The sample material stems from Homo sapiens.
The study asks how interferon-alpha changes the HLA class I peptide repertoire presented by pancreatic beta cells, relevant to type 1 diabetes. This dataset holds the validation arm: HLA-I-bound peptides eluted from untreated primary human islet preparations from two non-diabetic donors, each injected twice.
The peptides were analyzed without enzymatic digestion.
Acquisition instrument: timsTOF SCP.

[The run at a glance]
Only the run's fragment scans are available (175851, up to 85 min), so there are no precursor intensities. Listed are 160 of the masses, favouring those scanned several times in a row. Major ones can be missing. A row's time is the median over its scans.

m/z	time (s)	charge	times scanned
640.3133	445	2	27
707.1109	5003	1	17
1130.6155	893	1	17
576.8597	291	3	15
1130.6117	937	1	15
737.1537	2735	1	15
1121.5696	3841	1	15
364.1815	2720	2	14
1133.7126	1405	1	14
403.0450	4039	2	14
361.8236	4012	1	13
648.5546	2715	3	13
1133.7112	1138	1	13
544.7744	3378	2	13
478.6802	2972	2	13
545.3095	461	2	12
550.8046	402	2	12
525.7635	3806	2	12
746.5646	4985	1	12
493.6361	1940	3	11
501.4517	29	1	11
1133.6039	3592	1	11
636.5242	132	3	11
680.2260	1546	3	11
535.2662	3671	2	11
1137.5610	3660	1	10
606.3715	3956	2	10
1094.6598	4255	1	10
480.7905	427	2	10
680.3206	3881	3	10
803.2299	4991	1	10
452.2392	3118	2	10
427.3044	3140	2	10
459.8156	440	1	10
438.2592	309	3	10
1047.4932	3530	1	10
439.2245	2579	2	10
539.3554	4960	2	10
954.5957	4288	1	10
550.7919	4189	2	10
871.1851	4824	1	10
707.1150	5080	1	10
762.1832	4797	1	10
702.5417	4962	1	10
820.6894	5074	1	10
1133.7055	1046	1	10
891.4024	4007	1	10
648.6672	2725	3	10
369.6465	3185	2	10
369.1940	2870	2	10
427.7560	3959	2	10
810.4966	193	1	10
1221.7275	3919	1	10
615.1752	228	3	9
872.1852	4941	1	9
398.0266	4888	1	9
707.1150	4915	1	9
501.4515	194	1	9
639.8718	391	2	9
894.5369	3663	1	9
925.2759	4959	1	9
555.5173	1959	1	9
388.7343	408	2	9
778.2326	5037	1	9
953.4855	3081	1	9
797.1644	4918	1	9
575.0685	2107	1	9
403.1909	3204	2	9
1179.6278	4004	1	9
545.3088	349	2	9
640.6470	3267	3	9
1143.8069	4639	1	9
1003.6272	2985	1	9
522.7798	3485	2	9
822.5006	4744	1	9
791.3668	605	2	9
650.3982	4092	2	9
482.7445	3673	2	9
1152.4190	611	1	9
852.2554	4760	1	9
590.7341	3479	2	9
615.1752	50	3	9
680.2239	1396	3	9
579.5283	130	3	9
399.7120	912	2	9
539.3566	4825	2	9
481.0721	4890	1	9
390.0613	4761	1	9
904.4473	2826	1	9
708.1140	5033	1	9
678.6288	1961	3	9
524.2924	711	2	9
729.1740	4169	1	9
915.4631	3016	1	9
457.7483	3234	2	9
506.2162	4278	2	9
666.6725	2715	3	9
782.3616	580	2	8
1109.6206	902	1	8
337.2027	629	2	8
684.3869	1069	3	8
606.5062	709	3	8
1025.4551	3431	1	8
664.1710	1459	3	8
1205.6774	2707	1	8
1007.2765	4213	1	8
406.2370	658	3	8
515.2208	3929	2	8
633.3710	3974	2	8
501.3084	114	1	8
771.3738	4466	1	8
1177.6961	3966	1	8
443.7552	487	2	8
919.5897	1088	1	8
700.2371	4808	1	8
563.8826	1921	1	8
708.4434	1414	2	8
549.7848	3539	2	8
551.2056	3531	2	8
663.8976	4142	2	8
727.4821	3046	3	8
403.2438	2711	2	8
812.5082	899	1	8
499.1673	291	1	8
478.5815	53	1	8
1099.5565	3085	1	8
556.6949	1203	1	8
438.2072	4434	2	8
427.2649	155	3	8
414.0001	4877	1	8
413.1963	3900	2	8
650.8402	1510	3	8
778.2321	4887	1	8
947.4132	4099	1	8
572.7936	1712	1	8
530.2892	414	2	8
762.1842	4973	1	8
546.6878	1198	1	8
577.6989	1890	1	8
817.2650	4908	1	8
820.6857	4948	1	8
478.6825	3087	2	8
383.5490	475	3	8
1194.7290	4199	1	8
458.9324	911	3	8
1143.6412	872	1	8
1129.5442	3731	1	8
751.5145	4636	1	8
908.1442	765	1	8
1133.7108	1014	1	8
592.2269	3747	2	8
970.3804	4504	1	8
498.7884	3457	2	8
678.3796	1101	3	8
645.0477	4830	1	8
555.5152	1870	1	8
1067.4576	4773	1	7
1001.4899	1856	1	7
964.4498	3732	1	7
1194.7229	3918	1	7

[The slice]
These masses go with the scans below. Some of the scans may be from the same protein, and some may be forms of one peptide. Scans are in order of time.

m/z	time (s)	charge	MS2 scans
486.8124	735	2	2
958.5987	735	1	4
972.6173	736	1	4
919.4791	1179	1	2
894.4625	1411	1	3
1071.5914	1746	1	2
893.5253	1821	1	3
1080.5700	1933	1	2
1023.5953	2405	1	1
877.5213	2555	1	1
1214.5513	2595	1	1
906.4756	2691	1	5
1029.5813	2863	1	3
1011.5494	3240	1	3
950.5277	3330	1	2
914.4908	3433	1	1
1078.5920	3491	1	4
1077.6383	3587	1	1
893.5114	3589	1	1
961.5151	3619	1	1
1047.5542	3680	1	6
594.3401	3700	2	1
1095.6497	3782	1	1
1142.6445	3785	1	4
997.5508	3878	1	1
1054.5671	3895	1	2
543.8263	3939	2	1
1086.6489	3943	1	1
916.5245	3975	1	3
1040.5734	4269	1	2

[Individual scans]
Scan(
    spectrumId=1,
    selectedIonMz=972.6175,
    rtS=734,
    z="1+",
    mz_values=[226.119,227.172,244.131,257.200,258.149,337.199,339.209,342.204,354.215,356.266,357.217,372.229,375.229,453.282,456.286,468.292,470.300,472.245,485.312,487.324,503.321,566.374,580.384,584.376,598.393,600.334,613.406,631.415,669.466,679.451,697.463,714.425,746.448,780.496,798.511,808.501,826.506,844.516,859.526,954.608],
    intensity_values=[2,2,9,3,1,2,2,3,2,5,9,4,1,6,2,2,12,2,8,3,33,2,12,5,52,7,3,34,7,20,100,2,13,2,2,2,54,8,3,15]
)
Possible sequences: {"ILDKKVEK": 0.99}
Source protein: Heat shock protein HSP 90-beta (HSP90AB1, P08238) (or a close relative)
Assignments:
internal DK 244.131
internal KK 257.200
y2-H2O 258.149
b3 342.204
internal KKV 356.266
y3-H2O 357.217
internal DKK 372.229
y3 375.229
b4 470.300
y4-H2O 485.312
y4 503.321
b5-H2O 580.384
b5 598.393
y5-H2O 613.406
y5 631.415
a6 669.466
b6-H2O 679.451
b6 697.463
y6 746.448
a7 798.511
b7-H2O 808.501
b7 826.506
y7 859.526
precursor-H2O 954.608

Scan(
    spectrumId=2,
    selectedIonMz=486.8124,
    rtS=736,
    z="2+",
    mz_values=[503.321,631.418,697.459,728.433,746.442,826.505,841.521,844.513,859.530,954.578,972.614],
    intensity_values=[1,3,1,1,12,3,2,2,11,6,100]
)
Same neutral mass as scan 1, at another charge and at about the same time. The peaks in common include that scan's b6, b7, y4, y5, y6 and y7.
Possible sequences: {"ILDKKVEK": 0.99}
Source protein: Heat shock protein HSP 90-beta (HSP90AB1, P08238) (or a close relative)
Assignments:
y4 503.321
y5 631.418
b6 697.459
y6-H2O 728.433
y6 746.442
b7 826.505
y7-H2O 841.521
y7 859.530
precursor 972.614

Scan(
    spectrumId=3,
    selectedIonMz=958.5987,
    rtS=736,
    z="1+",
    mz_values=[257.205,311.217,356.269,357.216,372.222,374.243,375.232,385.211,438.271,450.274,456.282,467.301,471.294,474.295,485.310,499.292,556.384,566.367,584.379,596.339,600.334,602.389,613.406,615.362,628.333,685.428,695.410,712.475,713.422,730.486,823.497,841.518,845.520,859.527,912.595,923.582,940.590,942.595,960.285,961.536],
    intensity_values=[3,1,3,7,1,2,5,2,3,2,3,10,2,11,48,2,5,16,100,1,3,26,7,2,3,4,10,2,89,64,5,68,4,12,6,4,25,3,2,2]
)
Possible sequences: {"LDKKVEKV": 0.99}
Source protein: Heat shock protein HSP 90-beta (HSP90AB1, P08238) (or a close relative)
Assignments:
internal KKV 356.269
b3 357.216
internal DKK 372.222
y4-H2O 456.282
b4-H2O 467.301
internal DKKV 471.294
y4 474.295
b4 485.310
a5 556.384
b5-H2O 566.367
b5 584.379
y5 602.389
a6 685.428
b6-H2O 695.410
y6-H2O 712.475
b6 713.422
y6 730.486
b7 841.518
y7 845.520
precursor-H2O 940.590

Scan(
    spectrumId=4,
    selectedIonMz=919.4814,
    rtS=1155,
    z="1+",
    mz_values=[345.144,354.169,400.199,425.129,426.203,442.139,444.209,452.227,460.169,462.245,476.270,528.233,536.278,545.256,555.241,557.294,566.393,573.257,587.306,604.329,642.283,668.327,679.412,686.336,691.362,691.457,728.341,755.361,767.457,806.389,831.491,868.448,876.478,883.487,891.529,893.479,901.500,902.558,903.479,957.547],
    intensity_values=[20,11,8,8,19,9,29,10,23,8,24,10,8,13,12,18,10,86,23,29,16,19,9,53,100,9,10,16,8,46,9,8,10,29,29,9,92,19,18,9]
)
Possible sequences: {"IDSQELSK": 0.99}
Source protein: Osteopontin (SPP1, P10451)
Assignments:
internal SQE 345.144
b4-H2O 426.203
b4 444.209
internal DSQE 460.169
y4 476.270
a5 545.256
b5-H2O 555.241
b5 573.257
y5-NH3 587.306
y5 604.329
b6-H2O 668.327
b6 686.336
y6 691.362
b7-H2O 755.361
y7 806.389

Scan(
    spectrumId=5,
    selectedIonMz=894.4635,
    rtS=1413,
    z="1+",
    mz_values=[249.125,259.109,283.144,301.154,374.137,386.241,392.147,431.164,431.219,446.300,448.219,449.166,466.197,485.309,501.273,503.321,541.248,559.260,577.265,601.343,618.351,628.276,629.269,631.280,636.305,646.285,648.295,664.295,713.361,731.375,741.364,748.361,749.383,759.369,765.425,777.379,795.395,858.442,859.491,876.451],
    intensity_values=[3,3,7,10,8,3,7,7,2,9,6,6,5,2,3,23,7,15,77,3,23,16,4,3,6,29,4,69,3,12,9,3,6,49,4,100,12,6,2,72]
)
Possible sequences: {"EFDGKSLV": 0.99}
Source protein: Heat shock protein HSP 90-beta (HSP90AB1, P08238) (or a close relative)
Assignments:
a2 249.125
internal DGK 301.154
internal GKSL 386.241
b3 392.147
b4-H2O 431.164
y4 446.300
internal FDGK 448.219
b4 449.166
y5-H2O 485.309
y5 503.321
b5-H2O 559.260
b5 577.265
y6 618.351
a6 636.305
b6-H2O 646.285
b6 664.295
a7 749.383
b7-H2O 759.369
y7 765.425
b7 777.379
precursor-H2O 876.451

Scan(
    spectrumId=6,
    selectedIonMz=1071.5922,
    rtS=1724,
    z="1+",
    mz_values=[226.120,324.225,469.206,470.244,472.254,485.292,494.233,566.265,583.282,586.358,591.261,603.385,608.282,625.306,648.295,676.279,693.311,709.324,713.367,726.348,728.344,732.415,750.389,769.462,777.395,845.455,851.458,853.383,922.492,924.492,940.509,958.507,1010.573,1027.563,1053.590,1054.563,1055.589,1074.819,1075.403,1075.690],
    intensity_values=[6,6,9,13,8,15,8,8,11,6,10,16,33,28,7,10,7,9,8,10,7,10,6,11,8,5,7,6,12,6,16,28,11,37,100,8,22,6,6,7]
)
Possible sequences: {"NPQERTLTL": 0.99}
Source protein: Heat shock protein HSP 90-beta (HSP90AB1, P08238)
Assignments:
internal PQ 226.120
b4 469.206
y5-NH3 586.358
y5 603.385
b5-NH3 608.282
b5 625.306
b6-NH3 709.324
b6 726.348
y6 732.415
b8-H2O 922.492
b8 940.509
precursor-H2O 1053.590
precursor-NH3 1054.563

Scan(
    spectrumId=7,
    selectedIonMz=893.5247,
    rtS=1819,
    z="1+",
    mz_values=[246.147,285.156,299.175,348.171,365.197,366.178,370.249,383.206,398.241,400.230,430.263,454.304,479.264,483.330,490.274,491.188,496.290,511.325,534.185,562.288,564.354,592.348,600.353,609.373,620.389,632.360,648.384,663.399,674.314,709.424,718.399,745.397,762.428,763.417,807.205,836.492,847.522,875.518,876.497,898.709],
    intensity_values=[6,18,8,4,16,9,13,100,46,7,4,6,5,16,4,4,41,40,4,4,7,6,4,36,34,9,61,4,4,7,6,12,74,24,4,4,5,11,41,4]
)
Possible sequences: {"LGNLIHNL": 0.60, "GQVIIHNI": 0.30}
Another sequence also explains some of the peaks.
Assignments (best match):
y2 246.147
b3 285.156
y3-H2O 365.197
a4 370.249
y3 383.206
b4 398.241
y4-NH3 479.264
a5 483.330
y4 496.290
b5 511.325
y5-NH3 592.348
y5 609.373
a6 620.389
b6 648.384
b7-NH3 745.397
b7 762.428
y7-NH3 763.417
precursor-H2O 875.518
precursor-NH3 876.497

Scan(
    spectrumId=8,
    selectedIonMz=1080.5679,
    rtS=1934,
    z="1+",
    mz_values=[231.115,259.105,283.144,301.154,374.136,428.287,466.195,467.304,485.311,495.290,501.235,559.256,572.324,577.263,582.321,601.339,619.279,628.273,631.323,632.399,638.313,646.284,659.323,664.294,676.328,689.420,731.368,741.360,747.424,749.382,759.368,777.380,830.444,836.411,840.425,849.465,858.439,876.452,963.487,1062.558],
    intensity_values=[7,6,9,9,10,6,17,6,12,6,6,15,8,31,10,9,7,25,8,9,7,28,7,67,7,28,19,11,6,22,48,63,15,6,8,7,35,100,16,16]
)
Compared with scan 5, this peptide measures about 186.10 Da heavier. The peaks in common include scan 5's b5, b6 and b7. Shifted by that mass: scan 5's y4 to 632.399 (y6 here), y5 to 689.420 (y7 here).
Possible sequences: {"EFDGKSLVSV": 0.99}
Source protein: Heat shock protein HSP 90-beta (HSP90AB1, P08238) (or a close relative)
Assignments:
internal DGK 301.154
internal KSLV 428.287
b5-H2O 559.256
b5 577.263
y6 632.399
b6-H2O 646.284
b6 664.294
y7 689.420
a7 749.382
b7-H2O 759.368
b7 777.380
b8-H2O 858.439
b8 876.452
b9 963.487
precursor-H2O 1062.558

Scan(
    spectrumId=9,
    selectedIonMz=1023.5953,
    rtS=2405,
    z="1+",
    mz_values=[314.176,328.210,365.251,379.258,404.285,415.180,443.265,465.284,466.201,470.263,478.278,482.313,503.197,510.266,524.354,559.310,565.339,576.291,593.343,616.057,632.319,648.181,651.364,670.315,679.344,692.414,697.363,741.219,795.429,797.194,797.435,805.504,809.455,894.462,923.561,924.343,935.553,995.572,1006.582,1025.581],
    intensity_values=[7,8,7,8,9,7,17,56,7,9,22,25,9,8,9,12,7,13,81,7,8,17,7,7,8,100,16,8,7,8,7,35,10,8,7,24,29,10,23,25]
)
Possible sequences: {"TLIHQVLEA": 0.99}
Source protein: COP9 signalosome complex subunit 7a (COPS7A, Q9UBW8)
Assignments:
y3-H2O 314.176
b4 465.284
internal QVLE 470.263
internal IHQV 478.278
y5 559.310
b5 593.343
y6-NH3 679.344
b6 692.414
b7 805.504
y7 809.455

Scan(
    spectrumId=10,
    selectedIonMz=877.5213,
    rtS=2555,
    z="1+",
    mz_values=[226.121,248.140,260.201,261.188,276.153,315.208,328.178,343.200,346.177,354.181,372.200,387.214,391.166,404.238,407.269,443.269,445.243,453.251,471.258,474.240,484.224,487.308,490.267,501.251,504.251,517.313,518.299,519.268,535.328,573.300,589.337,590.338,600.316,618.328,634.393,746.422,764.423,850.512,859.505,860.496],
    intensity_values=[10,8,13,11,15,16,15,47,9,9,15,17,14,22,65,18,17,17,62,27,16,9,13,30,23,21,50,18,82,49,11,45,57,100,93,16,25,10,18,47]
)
Possible sequences: {"GSVVQFKI": 0.99}
Source protein: Small ubiquitin-related modifier 3 (SUMO3, P55854) (or a close relative)
Assignments:
y2 260.201
a4 315.208
b4 343.200
internal QFK 404.238
y3 407.269
a5 443.269
b5-H2O 453.251
b5 471.258
y4-H2O 517.313
y4-NH3 518.299
y4 535.328
a6 590.338
b6-H2O 600.316
b6 618.328
y5 634.393
b7 746.422
precursor-H2O 859.505
precursor-NH3 860.496

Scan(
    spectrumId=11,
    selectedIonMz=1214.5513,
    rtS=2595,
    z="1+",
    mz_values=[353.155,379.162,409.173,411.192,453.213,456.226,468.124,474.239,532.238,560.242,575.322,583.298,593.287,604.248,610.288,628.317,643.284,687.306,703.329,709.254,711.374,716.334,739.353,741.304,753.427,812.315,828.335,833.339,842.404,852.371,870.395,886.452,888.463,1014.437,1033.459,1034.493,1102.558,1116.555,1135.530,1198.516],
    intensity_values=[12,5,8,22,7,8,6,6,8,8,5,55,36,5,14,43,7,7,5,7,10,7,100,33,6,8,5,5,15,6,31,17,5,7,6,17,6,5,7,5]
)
Possible sequences: {"SIWSHQMYY": 0.99}
Source protein: Transmembrane 9 superfamily member 2 (TM9SF2, Q99805)
Assignments:
internal SHQ 353.155
b4-H2O 456.226
b4 474.239
b5-H2O 593.287
y4 604.248
b6 739.353
y5 741.304
y6 828.335
a7 842.404
b7 870.395
b8 1033.459

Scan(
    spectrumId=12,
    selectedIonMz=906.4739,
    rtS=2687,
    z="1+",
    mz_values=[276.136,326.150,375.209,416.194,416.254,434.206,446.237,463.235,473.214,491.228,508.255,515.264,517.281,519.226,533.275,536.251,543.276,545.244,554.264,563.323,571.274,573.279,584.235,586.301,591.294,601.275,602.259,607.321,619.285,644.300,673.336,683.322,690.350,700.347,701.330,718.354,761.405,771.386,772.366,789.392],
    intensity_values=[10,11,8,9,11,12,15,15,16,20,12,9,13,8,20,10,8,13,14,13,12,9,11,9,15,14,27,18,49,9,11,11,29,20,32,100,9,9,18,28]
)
Possible sequences: {"GQSAFQVAV": 0.98}
Source protein: NF-kappa-B inhibitor zeta (NFKBIZ, Q9BYH8)
Assignments:
internal FQ 276.136
b4-H2O 326.150
internal FQV 375.209
y4 416.254
internal QSAF 434.206
internal AFQV 446.237
a5 463.235
b5-H2O 473.214
b5 491.228
y5 563.323
a6 591.294
b6-H2O 601.275
b6-NH3 602.259
b6 619.285
b7-H2O 700.347
b7-NH3 701.330
b7 718.354
a8 761.405
b8-H2O 771.386
b8-NH3 772.366
b8 789.392

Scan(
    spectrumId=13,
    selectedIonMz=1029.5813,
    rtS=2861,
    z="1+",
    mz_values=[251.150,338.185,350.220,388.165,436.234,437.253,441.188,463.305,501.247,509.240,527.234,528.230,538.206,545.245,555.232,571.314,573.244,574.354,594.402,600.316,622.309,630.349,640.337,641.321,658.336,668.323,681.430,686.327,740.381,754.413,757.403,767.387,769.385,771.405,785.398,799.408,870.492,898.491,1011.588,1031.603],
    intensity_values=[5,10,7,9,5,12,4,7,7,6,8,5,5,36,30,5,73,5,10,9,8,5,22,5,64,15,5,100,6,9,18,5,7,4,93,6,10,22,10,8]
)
Possible sequences: {"GQYSHLVLL": 0.99}
Source protein: Pumilio homolog 3 (PUM3, Q15397)
Assignments:
internal HL 251.150
internal SHL 338.185
internal HLV 350.220
internal YSH 388.165
internal SHLV 437.253
internal HLVL 463.305
internal YSHL 501.247
a5 545.245
b5-H2O 555.232
b5 573.244
y5 594.402
a6 658.336
b6-H2O 668.323
y6 681.430
b6 686.327
a7 757.403
b7-H2O 767.387
b7 785.398
a8 870.492
b8 898.491

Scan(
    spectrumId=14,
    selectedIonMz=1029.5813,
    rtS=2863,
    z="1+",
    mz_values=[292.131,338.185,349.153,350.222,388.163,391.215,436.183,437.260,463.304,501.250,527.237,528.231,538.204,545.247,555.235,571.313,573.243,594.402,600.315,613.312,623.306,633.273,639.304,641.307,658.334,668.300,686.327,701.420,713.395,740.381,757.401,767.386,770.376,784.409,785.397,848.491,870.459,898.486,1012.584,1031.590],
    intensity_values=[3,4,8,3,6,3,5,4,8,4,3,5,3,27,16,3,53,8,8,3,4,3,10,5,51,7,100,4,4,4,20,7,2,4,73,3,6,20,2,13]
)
Same precursor as scan 13 and at about the same time. Shared peaks include scan 13's b5, b6, b7, b8 and y5.
Possible sequences: {"GQYSHLVLL": 0.99}
Source protein: Pumilio homolog 3 (PUM3, Q15397)
Assignments:
internal QY 292.131
internal SHL 338.185
b3 349.153
internal HLV 350.222
internal YSH 388.163
b4 436.183
internal HLVL 463.304
internal YSHL 501.250
a5 545.247
b5-H2O 555.235
b5 573.243
y5 594.402
a6 658.334
b6 686.327
a7 757.401
b7-H2O 767.386
b7 785.397
b8 898.486

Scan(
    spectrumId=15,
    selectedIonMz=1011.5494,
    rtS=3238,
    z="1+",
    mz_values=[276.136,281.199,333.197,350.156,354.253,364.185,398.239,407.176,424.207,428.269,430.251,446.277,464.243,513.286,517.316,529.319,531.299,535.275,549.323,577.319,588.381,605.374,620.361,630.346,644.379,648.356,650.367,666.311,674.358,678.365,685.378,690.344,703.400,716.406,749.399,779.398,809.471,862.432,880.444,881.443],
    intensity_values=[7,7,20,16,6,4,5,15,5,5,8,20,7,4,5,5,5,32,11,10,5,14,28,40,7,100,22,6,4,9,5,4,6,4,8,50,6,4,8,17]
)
Possible sequences: {"AMFGKLMTI": 0.99}
Source protein: Sister chromatid cohesion protein PDS5 homolog A (PDS5A, Q29RF7)
Assignments:
internal FGK 333.197
b3 350.156
y3 364.185
b4 407.176
internal GKLM 430.251
internal FGKL 446.277
b5 535.275
y5 605.374
a6 620.361
b6-H2O 630.346
y6-H2O 644.379
b6 648.356
b7 779.398
y7 809.471
b8-H2O 862.432
b8 880.444

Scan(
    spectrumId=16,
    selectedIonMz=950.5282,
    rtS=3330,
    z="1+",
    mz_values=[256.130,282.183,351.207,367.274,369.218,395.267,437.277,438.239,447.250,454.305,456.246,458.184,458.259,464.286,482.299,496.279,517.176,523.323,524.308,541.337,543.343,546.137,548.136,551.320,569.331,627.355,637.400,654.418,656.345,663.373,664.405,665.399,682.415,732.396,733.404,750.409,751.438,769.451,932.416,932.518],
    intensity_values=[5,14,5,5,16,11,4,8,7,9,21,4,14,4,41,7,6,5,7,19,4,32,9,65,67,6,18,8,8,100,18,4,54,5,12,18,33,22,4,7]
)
Possible sequences: {"SISPALLSY": 0.99}
Source protein: Pumilio homolog 3 (PUM3, Q15397)
Assignments:
internal SPA 256.130
internal PAL 282.183
internal ISPA 369.218
internal PALL 395.267
b5-H2O 438.239
b5 456.246
internal PALLS 482.299
a6 541.337
b6-H2O 551.320
b6 569.331
a7 654.418
y6 663.373
b7-H2O 664.405
b7-H2O isotope 665.399
b7 682.415
y7-H2O 732.396
y7 750.409
b8-H2O 751.438
b8 769.451
precursor-H2O 932.518

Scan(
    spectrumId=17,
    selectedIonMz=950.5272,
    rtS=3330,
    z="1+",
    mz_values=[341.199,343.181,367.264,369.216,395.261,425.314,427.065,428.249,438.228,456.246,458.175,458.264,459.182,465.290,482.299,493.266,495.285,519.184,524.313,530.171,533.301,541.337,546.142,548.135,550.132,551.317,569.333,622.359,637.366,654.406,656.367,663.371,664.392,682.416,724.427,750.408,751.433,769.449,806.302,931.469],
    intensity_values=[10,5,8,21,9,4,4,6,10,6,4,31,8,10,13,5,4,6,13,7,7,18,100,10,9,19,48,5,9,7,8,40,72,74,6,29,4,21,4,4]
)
Same precursor as scan 16 and at about the same time. Recurring here: that scan's b5, b6, b7, b8, y6 and y7.
Possible sequences: {"SISPALLSY": 0.99}
Source protein: Pumilio homolog 3 (PUM3, Q15397)
Assignments:
internal ISPA 369.216
internal PALL 395.261
a5 428.249
b5 456.246
internal PALLS 482.299
y4 495.285
a6 541.337
b6-H2O 551.317
b6 569.333
y6 663.371
b7 682.416
y7 750.408
b8-H2O 751.433
b8 769.449

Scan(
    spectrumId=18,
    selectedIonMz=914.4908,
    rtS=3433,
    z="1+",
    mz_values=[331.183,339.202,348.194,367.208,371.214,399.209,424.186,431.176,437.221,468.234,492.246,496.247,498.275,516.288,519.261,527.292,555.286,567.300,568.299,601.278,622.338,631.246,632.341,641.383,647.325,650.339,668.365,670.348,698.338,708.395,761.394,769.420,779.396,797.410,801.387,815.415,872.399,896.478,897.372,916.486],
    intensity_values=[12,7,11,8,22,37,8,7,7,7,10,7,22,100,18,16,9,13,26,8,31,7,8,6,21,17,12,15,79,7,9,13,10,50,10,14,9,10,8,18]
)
Possible sequences: {"VPAMPAMVV": 0.99}
Source protein: Unconventional myosin-XVB (MYO15B, Q96JP2)
Assignments:
y3 348.194
a4 371.214
b4 399.209
internal MPAM 431.176
internal PAMPA 468.234
b5 496.247
y5 516.288
b6 567.300
y6 647.325
a7 670.348
b7 698.338
a8 769.420
b8-H2O 779.396
b8 797.410
y8 815.415
precursor-H2O 896.478

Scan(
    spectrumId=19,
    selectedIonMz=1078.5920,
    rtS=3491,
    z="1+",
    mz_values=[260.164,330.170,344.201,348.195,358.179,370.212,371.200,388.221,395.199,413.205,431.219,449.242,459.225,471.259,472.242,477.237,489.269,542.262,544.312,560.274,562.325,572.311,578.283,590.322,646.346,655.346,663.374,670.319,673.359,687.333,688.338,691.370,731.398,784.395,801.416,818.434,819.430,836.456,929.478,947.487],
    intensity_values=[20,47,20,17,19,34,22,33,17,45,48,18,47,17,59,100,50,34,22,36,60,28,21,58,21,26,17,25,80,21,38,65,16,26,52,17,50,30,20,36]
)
Possible sequences: {"FLSELTQQL": 0.99}
Source protein: Macrophage migration inhibitory factor (MIF, P14174)
Assignments:
y2 260.164
internal LSE 330.170
b3 348.195
internal TQQ 358.179
y3-H2O 370.212
y3 388.221
internal SELT 431.219
a4 449.242
b4-H2O 459.225
y4-H2O 471.259
y4-NH3 472.242
b4 477.237
y4 489.269
a5 562.325
b5-H2O 572.311
b5 590.322
a6 663.374
b6-H2O 673.359
b6 691.370
y6 731.398
b7-H2O 801.416
y7 818.434
b7 819.430
b8-H2O 929.478
b8 947.487

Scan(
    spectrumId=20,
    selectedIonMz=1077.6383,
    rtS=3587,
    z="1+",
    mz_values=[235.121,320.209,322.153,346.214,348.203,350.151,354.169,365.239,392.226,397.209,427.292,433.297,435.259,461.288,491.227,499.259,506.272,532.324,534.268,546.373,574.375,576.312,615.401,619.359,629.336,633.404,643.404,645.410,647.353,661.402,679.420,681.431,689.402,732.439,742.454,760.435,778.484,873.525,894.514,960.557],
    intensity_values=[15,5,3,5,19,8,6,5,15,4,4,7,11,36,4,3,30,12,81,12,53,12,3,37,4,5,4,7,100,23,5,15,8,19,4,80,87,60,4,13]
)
Possible sequences: {"AIDPHLLLSV": 0.99}
Source protein: Sister chromatid cohesion protein PDS5 homolog A (PDS5A, Q29RF7)
Assignments:
internal PH 235.121
internal PHL 348.203
internal DPH 350.151
b4 397.209
internal LLLS 427.292
internal PHLL 461.288
a5 506.272
b5 534.268
internal PHLLL 574.375
a6 619.359
b6-H2O 629.336
b6 647.353
internal PHLLLS 661.402
y6 681.431
a7 732.439
b7 760.435
y7 778.484
b8 873.525
b9 960.557

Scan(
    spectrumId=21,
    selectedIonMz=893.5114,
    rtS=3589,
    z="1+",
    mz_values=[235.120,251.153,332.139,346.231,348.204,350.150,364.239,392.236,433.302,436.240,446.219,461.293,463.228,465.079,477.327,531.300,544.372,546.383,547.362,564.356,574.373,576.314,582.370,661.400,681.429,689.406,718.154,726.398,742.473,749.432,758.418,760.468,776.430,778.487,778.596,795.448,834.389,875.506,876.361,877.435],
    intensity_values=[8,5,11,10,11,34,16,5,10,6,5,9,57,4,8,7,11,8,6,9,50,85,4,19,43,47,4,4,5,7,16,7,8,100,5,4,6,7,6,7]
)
Compared with scan 20, the neutral mass is about 184.13 Da lighter. Shared peaks include that scan's y6 and y7. Moved by the same mass: scan 20's b5 to 350.150 (b3 here), b6 to 463.228 (b4 here), b7 to 576.314 (b5 here), b8 to 689.406 (b6 here), b9 to 776.430 (b7 here).
Possible sequences: {"DPHLLLSV": 0.99}
Source protein: Sister chromatid cohesion protein PDS5 homolog A (PDS5A, Q29RF7)
Assignments:
internal PH 235.120
internal HL 251.153
internal PHL 348.204
b3 350.150
internal HLL 364.239
internal PHLL 461.293
b4 463.228
y5 544.372
internal PHLLL 574.373
b5 576.314
a6 661.400
y6 681.429
b6 689.406
b7-H2O 758.418
y7-H2O 760.468
b7 776.430
y7 778.487
precursor-H2O 875.506

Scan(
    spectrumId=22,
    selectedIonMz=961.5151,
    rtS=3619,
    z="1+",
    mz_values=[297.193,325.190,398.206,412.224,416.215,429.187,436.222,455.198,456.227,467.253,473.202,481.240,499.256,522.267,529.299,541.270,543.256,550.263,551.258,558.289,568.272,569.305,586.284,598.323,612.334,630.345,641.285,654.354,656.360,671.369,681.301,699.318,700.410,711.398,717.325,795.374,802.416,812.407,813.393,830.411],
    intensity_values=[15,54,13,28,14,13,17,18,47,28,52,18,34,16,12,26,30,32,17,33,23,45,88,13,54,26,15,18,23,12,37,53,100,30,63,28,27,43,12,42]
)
Possible sequences: {"SSSPNIMLL": 0.99}
Source protein: WD repeat-containing protein 36 (WDR36, Q8NI36)
Assignments:
internal PNI 325.190
internal SPNI 412.224
internal PNIM 456.227
b5 473.202
a6 558.289
b6-H2O 568.272
b6 586.284
b7-H2O 699.318
y6 700.410
b7 717.325
a8 802.416
b8-H2O 812.407
b8-NH3 813.393
b8 830.411

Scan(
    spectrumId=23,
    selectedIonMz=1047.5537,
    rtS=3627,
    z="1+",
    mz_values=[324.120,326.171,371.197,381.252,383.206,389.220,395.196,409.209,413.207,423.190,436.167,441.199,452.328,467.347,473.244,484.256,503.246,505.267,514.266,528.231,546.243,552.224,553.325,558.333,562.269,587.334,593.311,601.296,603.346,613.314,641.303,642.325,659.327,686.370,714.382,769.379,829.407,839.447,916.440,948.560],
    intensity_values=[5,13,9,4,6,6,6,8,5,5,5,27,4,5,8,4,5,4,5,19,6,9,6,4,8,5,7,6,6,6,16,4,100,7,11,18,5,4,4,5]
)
Possible sequences: {"FLQPDLDSL": 0.99}
Source protein: Myb-binding protein 1A (MYBBP1A, Q9BQG0)
Assignments:
internal PDL 326.171
b3 389.220
internal PDLD 441.199
internal PDLDS 528.231
y5 562.269
b5 601.296
y6 659.327
b6 714.382
y7-H2O 769.379
b7 829.407
b8 916.440

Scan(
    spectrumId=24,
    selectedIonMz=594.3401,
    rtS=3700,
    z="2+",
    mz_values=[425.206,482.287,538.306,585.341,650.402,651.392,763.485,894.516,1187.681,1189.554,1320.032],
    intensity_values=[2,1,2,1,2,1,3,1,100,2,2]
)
Possible sequences: {"(-17.03)-QIAEIIRSFK": 0.90}
Source protein: Pumilio homolog 3 (PUM3, Q15397)
Assignments:
b4 425.206
y8++ 482.287
precursor-H2O++ 585.341
y5 650.402
y6 763.485
b8 894.516
precursor 1187.681

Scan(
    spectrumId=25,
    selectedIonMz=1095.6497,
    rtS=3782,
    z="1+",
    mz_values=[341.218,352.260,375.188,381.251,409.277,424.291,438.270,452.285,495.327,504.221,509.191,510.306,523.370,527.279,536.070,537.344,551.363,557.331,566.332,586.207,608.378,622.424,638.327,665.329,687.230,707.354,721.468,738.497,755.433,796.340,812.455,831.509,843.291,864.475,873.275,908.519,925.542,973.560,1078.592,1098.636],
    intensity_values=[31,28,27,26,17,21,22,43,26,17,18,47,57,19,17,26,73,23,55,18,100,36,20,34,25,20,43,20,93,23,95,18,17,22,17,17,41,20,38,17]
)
Possible sequences: {"AVLGPLGLQEV": 0.99}
Source protein: Thiamine-triphosphatase (THTPA, Q9BU02)
Assignments:
b4 341.218
y3 375.188
internal LGPL 381.251
b5 438.270
a6 523.370
y5-H2O 527.279
b6 551.363
b7 608.378
b8 721.468
y7 755.433
y8 812.455
b9-H2O 831.509
y9-NH3 908.519
y9 925.542

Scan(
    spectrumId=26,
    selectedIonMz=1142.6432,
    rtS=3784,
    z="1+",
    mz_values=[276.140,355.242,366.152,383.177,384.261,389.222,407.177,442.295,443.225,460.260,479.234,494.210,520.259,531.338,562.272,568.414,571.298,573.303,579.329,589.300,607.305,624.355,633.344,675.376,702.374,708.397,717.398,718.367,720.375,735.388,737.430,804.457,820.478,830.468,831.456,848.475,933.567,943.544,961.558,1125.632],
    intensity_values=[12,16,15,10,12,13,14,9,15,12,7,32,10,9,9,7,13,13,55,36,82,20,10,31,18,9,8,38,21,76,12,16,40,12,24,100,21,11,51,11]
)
Possible sequences: {"IQFSMKLLY": 0.95}
Source protein: Sarcospan (SSPN, Q14714)
Assignments:
internal QF 276.140
internal FSM 366.152
b3 389.222
internal SMKL 460.260
internal QFSM 494.210
b5 607.305
b6-NH3 718.367
b6 735.388
a7 820.478
b7-H2O 830.468
b7-NH3 831.456
b7 848.475
a8 933.567
b8-H2O 943.544
b8 961.558

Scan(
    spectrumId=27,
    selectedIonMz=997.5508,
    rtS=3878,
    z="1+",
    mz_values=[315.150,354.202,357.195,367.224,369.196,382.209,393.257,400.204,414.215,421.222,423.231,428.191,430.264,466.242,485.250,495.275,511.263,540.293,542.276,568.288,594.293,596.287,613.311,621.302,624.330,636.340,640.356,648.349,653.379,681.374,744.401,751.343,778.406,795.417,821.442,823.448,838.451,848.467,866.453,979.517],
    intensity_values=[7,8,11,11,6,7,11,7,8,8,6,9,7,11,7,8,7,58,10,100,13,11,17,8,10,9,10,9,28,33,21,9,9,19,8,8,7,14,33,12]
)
Possible sequences: {"GPVAGWINAL": 0.99}
Source protein: Cytosolic non-specific dipeptidase (CNDP2, Q96KP4)
Assignments:
internal AGW 315.150
internal GWI 357.195
b5 382.209
internal WIN 414.215
y4 430.264
internal WINA 485.250
internal PVAGW 511.263
a6 540.293
b6 568.288
a7 653.379
b7 681.374
y7 744.401
b8 795.417
a9 838.451
b9 866.453

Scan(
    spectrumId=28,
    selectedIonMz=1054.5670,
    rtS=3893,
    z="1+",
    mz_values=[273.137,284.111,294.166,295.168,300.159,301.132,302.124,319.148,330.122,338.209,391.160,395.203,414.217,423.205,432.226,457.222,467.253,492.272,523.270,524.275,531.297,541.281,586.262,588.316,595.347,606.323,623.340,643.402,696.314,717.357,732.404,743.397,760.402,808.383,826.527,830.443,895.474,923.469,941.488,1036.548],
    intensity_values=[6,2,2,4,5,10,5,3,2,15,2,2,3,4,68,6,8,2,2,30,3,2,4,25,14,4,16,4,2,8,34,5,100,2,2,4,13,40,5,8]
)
Possible sequences: {"(-17.03)-QILEGVHYL": 0.99}
Source protein: Mitogen-activated protein kinase kinase kinase 2 (MAP3K2, Q9Y2U5)
Assignments:
internal HY-CO 273.137
y2 295.168
internal LEG 300.159
internal HY 301.132
b3 338.209
y3-H2O 414.217
internal EGVH 423.205
y3 432.226
internal GVHY 457.222
b4 467.253
b5 524.275
y4 531.297
y5 588.316
a6 595.347
b6-NH3 606.323
b6 623.340
y6 717.357
a7 732.404
b7 760.402
y7 830.443
a8 895.474
b8 923.469
precursor-H2O 1036.548

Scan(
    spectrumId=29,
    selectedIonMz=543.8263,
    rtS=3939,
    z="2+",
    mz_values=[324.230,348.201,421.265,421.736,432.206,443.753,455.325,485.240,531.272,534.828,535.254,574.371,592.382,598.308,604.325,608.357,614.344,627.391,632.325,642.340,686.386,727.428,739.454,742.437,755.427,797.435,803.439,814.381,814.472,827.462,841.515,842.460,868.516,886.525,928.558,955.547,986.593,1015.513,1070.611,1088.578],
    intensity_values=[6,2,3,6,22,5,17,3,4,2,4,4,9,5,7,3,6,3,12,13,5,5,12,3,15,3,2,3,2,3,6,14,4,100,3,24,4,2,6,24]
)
Possible sequences: {"TVFFHPLLI": 0.99}
Source protein: Phytanoyl-CoA dioxygenase, peroxisomal (PHYH, O14832)
Assignments:
internal PLL 324.230
internal HPL 348.201
b7++ 421.736
internal FFH 432.206
y4 455.325
internal VFFH 531.272
y5 592.382
a5 604.325
b5 632.325
y6 739.454
a7 814.472
b7 842.460
y7 886.525
b8 955.547

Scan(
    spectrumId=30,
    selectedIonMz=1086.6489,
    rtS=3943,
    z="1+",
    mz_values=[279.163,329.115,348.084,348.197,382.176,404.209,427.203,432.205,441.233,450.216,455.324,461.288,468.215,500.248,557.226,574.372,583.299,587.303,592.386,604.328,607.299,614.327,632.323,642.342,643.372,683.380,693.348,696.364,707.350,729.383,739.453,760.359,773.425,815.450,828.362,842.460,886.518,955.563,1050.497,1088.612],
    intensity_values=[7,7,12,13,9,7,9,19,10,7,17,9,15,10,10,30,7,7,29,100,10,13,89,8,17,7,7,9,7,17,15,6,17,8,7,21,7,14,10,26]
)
The same neutral mass as scan 29, in a different charge state and at about the same time. The peaks in common include scan 29's b5, b7, b8, y4, y5, y6 and y7.
Possible sequences: {"TVFFHPLLI": 0.99}
Source protein: Phytanoyl-CoA dioxygenase, peroxisomal (PHYH, O14832)
Assignments:
b3 348.197
internal FFH 432.205
y4 455.324
internal HPLL 461.288
y5 592.386
a5 604.328
b5 632.323
b6 729.383
y6 739.453
b7 842.460
y7 886.518
b8 955.563

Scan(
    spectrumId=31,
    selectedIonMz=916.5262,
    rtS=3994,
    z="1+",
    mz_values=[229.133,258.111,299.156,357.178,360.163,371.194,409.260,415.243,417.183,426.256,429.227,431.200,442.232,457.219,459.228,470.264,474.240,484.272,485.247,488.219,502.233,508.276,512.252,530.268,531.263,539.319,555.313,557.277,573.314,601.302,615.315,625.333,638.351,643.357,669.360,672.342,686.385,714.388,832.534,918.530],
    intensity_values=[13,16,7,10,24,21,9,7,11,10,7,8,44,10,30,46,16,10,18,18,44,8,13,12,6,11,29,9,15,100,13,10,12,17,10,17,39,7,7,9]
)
Possible sequences: {"VMLDAALAL": 0.95}
Source protein: Delta(3,5)-Delta(2,4)-dienoyl-CoA isomerase, mitochondrial (ECH1, Q13011)
Assignments:
internal DAA 258.111
internal MLD 360.163
internal LDAA 371.194
internal MLDA 431.200
b4 459.228
b5-H2O 512.252
b5 530.268
b5 isotope 531.263
y6-H2O 555.313
y6 573.314
b6 601.302
a7 686.385
b7 714.388

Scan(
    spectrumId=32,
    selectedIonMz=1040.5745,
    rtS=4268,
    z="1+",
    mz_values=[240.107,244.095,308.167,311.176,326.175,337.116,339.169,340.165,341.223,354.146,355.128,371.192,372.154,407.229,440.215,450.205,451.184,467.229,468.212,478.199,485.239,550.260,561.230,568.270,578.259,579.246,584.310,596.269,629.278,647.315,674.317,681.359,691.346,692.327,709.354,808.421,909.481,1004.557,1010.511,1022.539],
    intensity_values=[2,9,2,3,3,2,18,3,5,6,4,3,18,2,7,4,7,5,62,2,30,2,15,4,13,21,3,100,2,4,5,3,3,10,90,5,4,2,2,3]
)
Possible sequences: {"(-17.03)-QLNEQLVTL": 0.98}
Source protein: WD repeat-containing protein 36 (WDR36, Q8NI36)
Assignments:
internal NE 244.095
a3 311.176
b3 339.169
internal QLV 341.223
internal NEQ-H2O 354.146
internal EQL 371.192
internal NEQ 372.154
a4 440.215
b4-H2O 450.205
b4-NH3 451.184
b4 468.212
internal LNEQ 485.239
a5 568.270
b5-H2O 578.259
b5-NH3 579.246
b5 596.269
a6 681.359
b6-H2O 691.346
b6-NH3 692.327
b6 709.354
b7 808.421
b8 909.481
precursor-H2O 1022.539

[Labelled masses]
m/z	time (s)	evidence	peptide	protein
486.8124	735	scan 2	ILDKKVEK	HSP90AB1 (or a close relative)
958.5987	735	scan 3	LDKKVEKV	HSP90AB1 (or a close relative)
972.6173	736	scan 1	ILDKKVEK	HSP90AB1 (or a close relative)
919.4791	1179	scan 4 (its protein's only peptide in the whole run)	IDSQELSK	SPP1 (rests on one peptide)
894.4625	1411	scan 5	EFDGKSLV	HSP90AB1 (or a close relative)
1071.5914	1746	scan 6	NPQERTLTL	HSP90AB1
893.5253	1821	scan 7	LGNLIHNL (uncertain)	-
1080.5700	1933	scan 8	EFDGKSLVSV	HSP90AB1 (or a close relative)
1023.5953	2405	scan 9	TLIHQVLEA	COPS7A
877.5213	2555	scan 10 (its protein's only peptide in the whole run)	GSVVQFKI	SUMO3 (or a close relative) (rests on one peptide)
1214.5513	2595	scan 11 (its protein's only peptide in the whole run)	SIWSHQMYY	TM9SF2 (rests on one peptide)
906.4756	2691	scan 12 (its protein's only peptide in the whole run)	GQSAFQVAV	NFKBIZ (rests on one peptide)
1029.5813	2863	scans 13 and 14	GQYSHLVLL	PUM3
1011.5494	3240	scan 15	AMFGKLMTI	PDS5A
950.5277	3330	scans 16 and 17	SISPALLSY	PUM3
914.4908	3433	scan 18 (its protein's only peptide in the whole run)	VPAMPAMVV	MYO15B (rests on one peptide)
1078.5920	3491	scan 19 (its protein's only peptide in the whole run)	FLSELTQQL	MIF (rests on one peptide)
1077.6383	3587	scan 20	AIDPHLLLSV	PDS5A
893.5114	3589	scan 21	DPHLLLSV	PDS5A
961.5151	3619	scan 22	SSSPNIMLL	WDR36
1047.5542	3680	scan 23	FLQPDLDSL	MYBBP1A
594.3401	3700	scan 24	(-17.03)-QIAEIIRSFK	PUM3
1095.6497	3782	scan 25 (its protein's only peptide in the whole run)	AVLGPLGLQEV	THTPA (rests on one peptide)
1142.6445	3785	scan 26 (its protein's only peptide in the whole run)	IQFSMKLLY	SSPN (rests on one peptide)
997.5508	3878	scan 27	GPVAGWINAL	CNDP2
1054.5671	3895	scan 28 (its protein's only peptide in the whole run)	(-17.03)-QILEGVHYL	MAP3K2 (rests on one peptide)
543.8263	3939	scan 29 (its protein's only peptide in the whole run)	TVFFHPLLI	PHYH (rests on one peptide)
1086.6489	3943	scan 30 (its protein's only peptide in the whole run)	TVFFHPLLI	PHYH (rests on one peptide)
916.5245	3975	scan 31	VMLDAALAL	ECH1
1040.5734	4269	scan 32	(-17.03)-QLNEQLVTL	WDR36

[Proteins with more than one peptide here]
- Scans 1, 2, 3, 5, 6 and 8: 5 peptides of Heat shock protein HSP 90-beta (HSP90AB1, P08238). These scans cover residues 78-86, 527-536 and 570-578 of its 724 residues. 4 of the peptides could also come from a close relative.
- Scans 13, 14, 16, 17 and 24: 3 peptides of Pumilio homolog 3 (PUM3, Q15397). These scans cover residues 230-239, 397-405 and 485-493 of its 648 residues.
- Scans 15, 20 and 21: 3 peptides of Sister chromatid cohesion protein PDS5 homolog A (PDS5A, Q29RF7). These scans cover residues 274-283 and 534-542 of its 1337 residues.
- Scans 22 and 32: 2 peptides of WD repeat-containing protein 36 (WDR36, Q8NI36). These scans cover residues 524-532 and 690-698 of its 895 residues.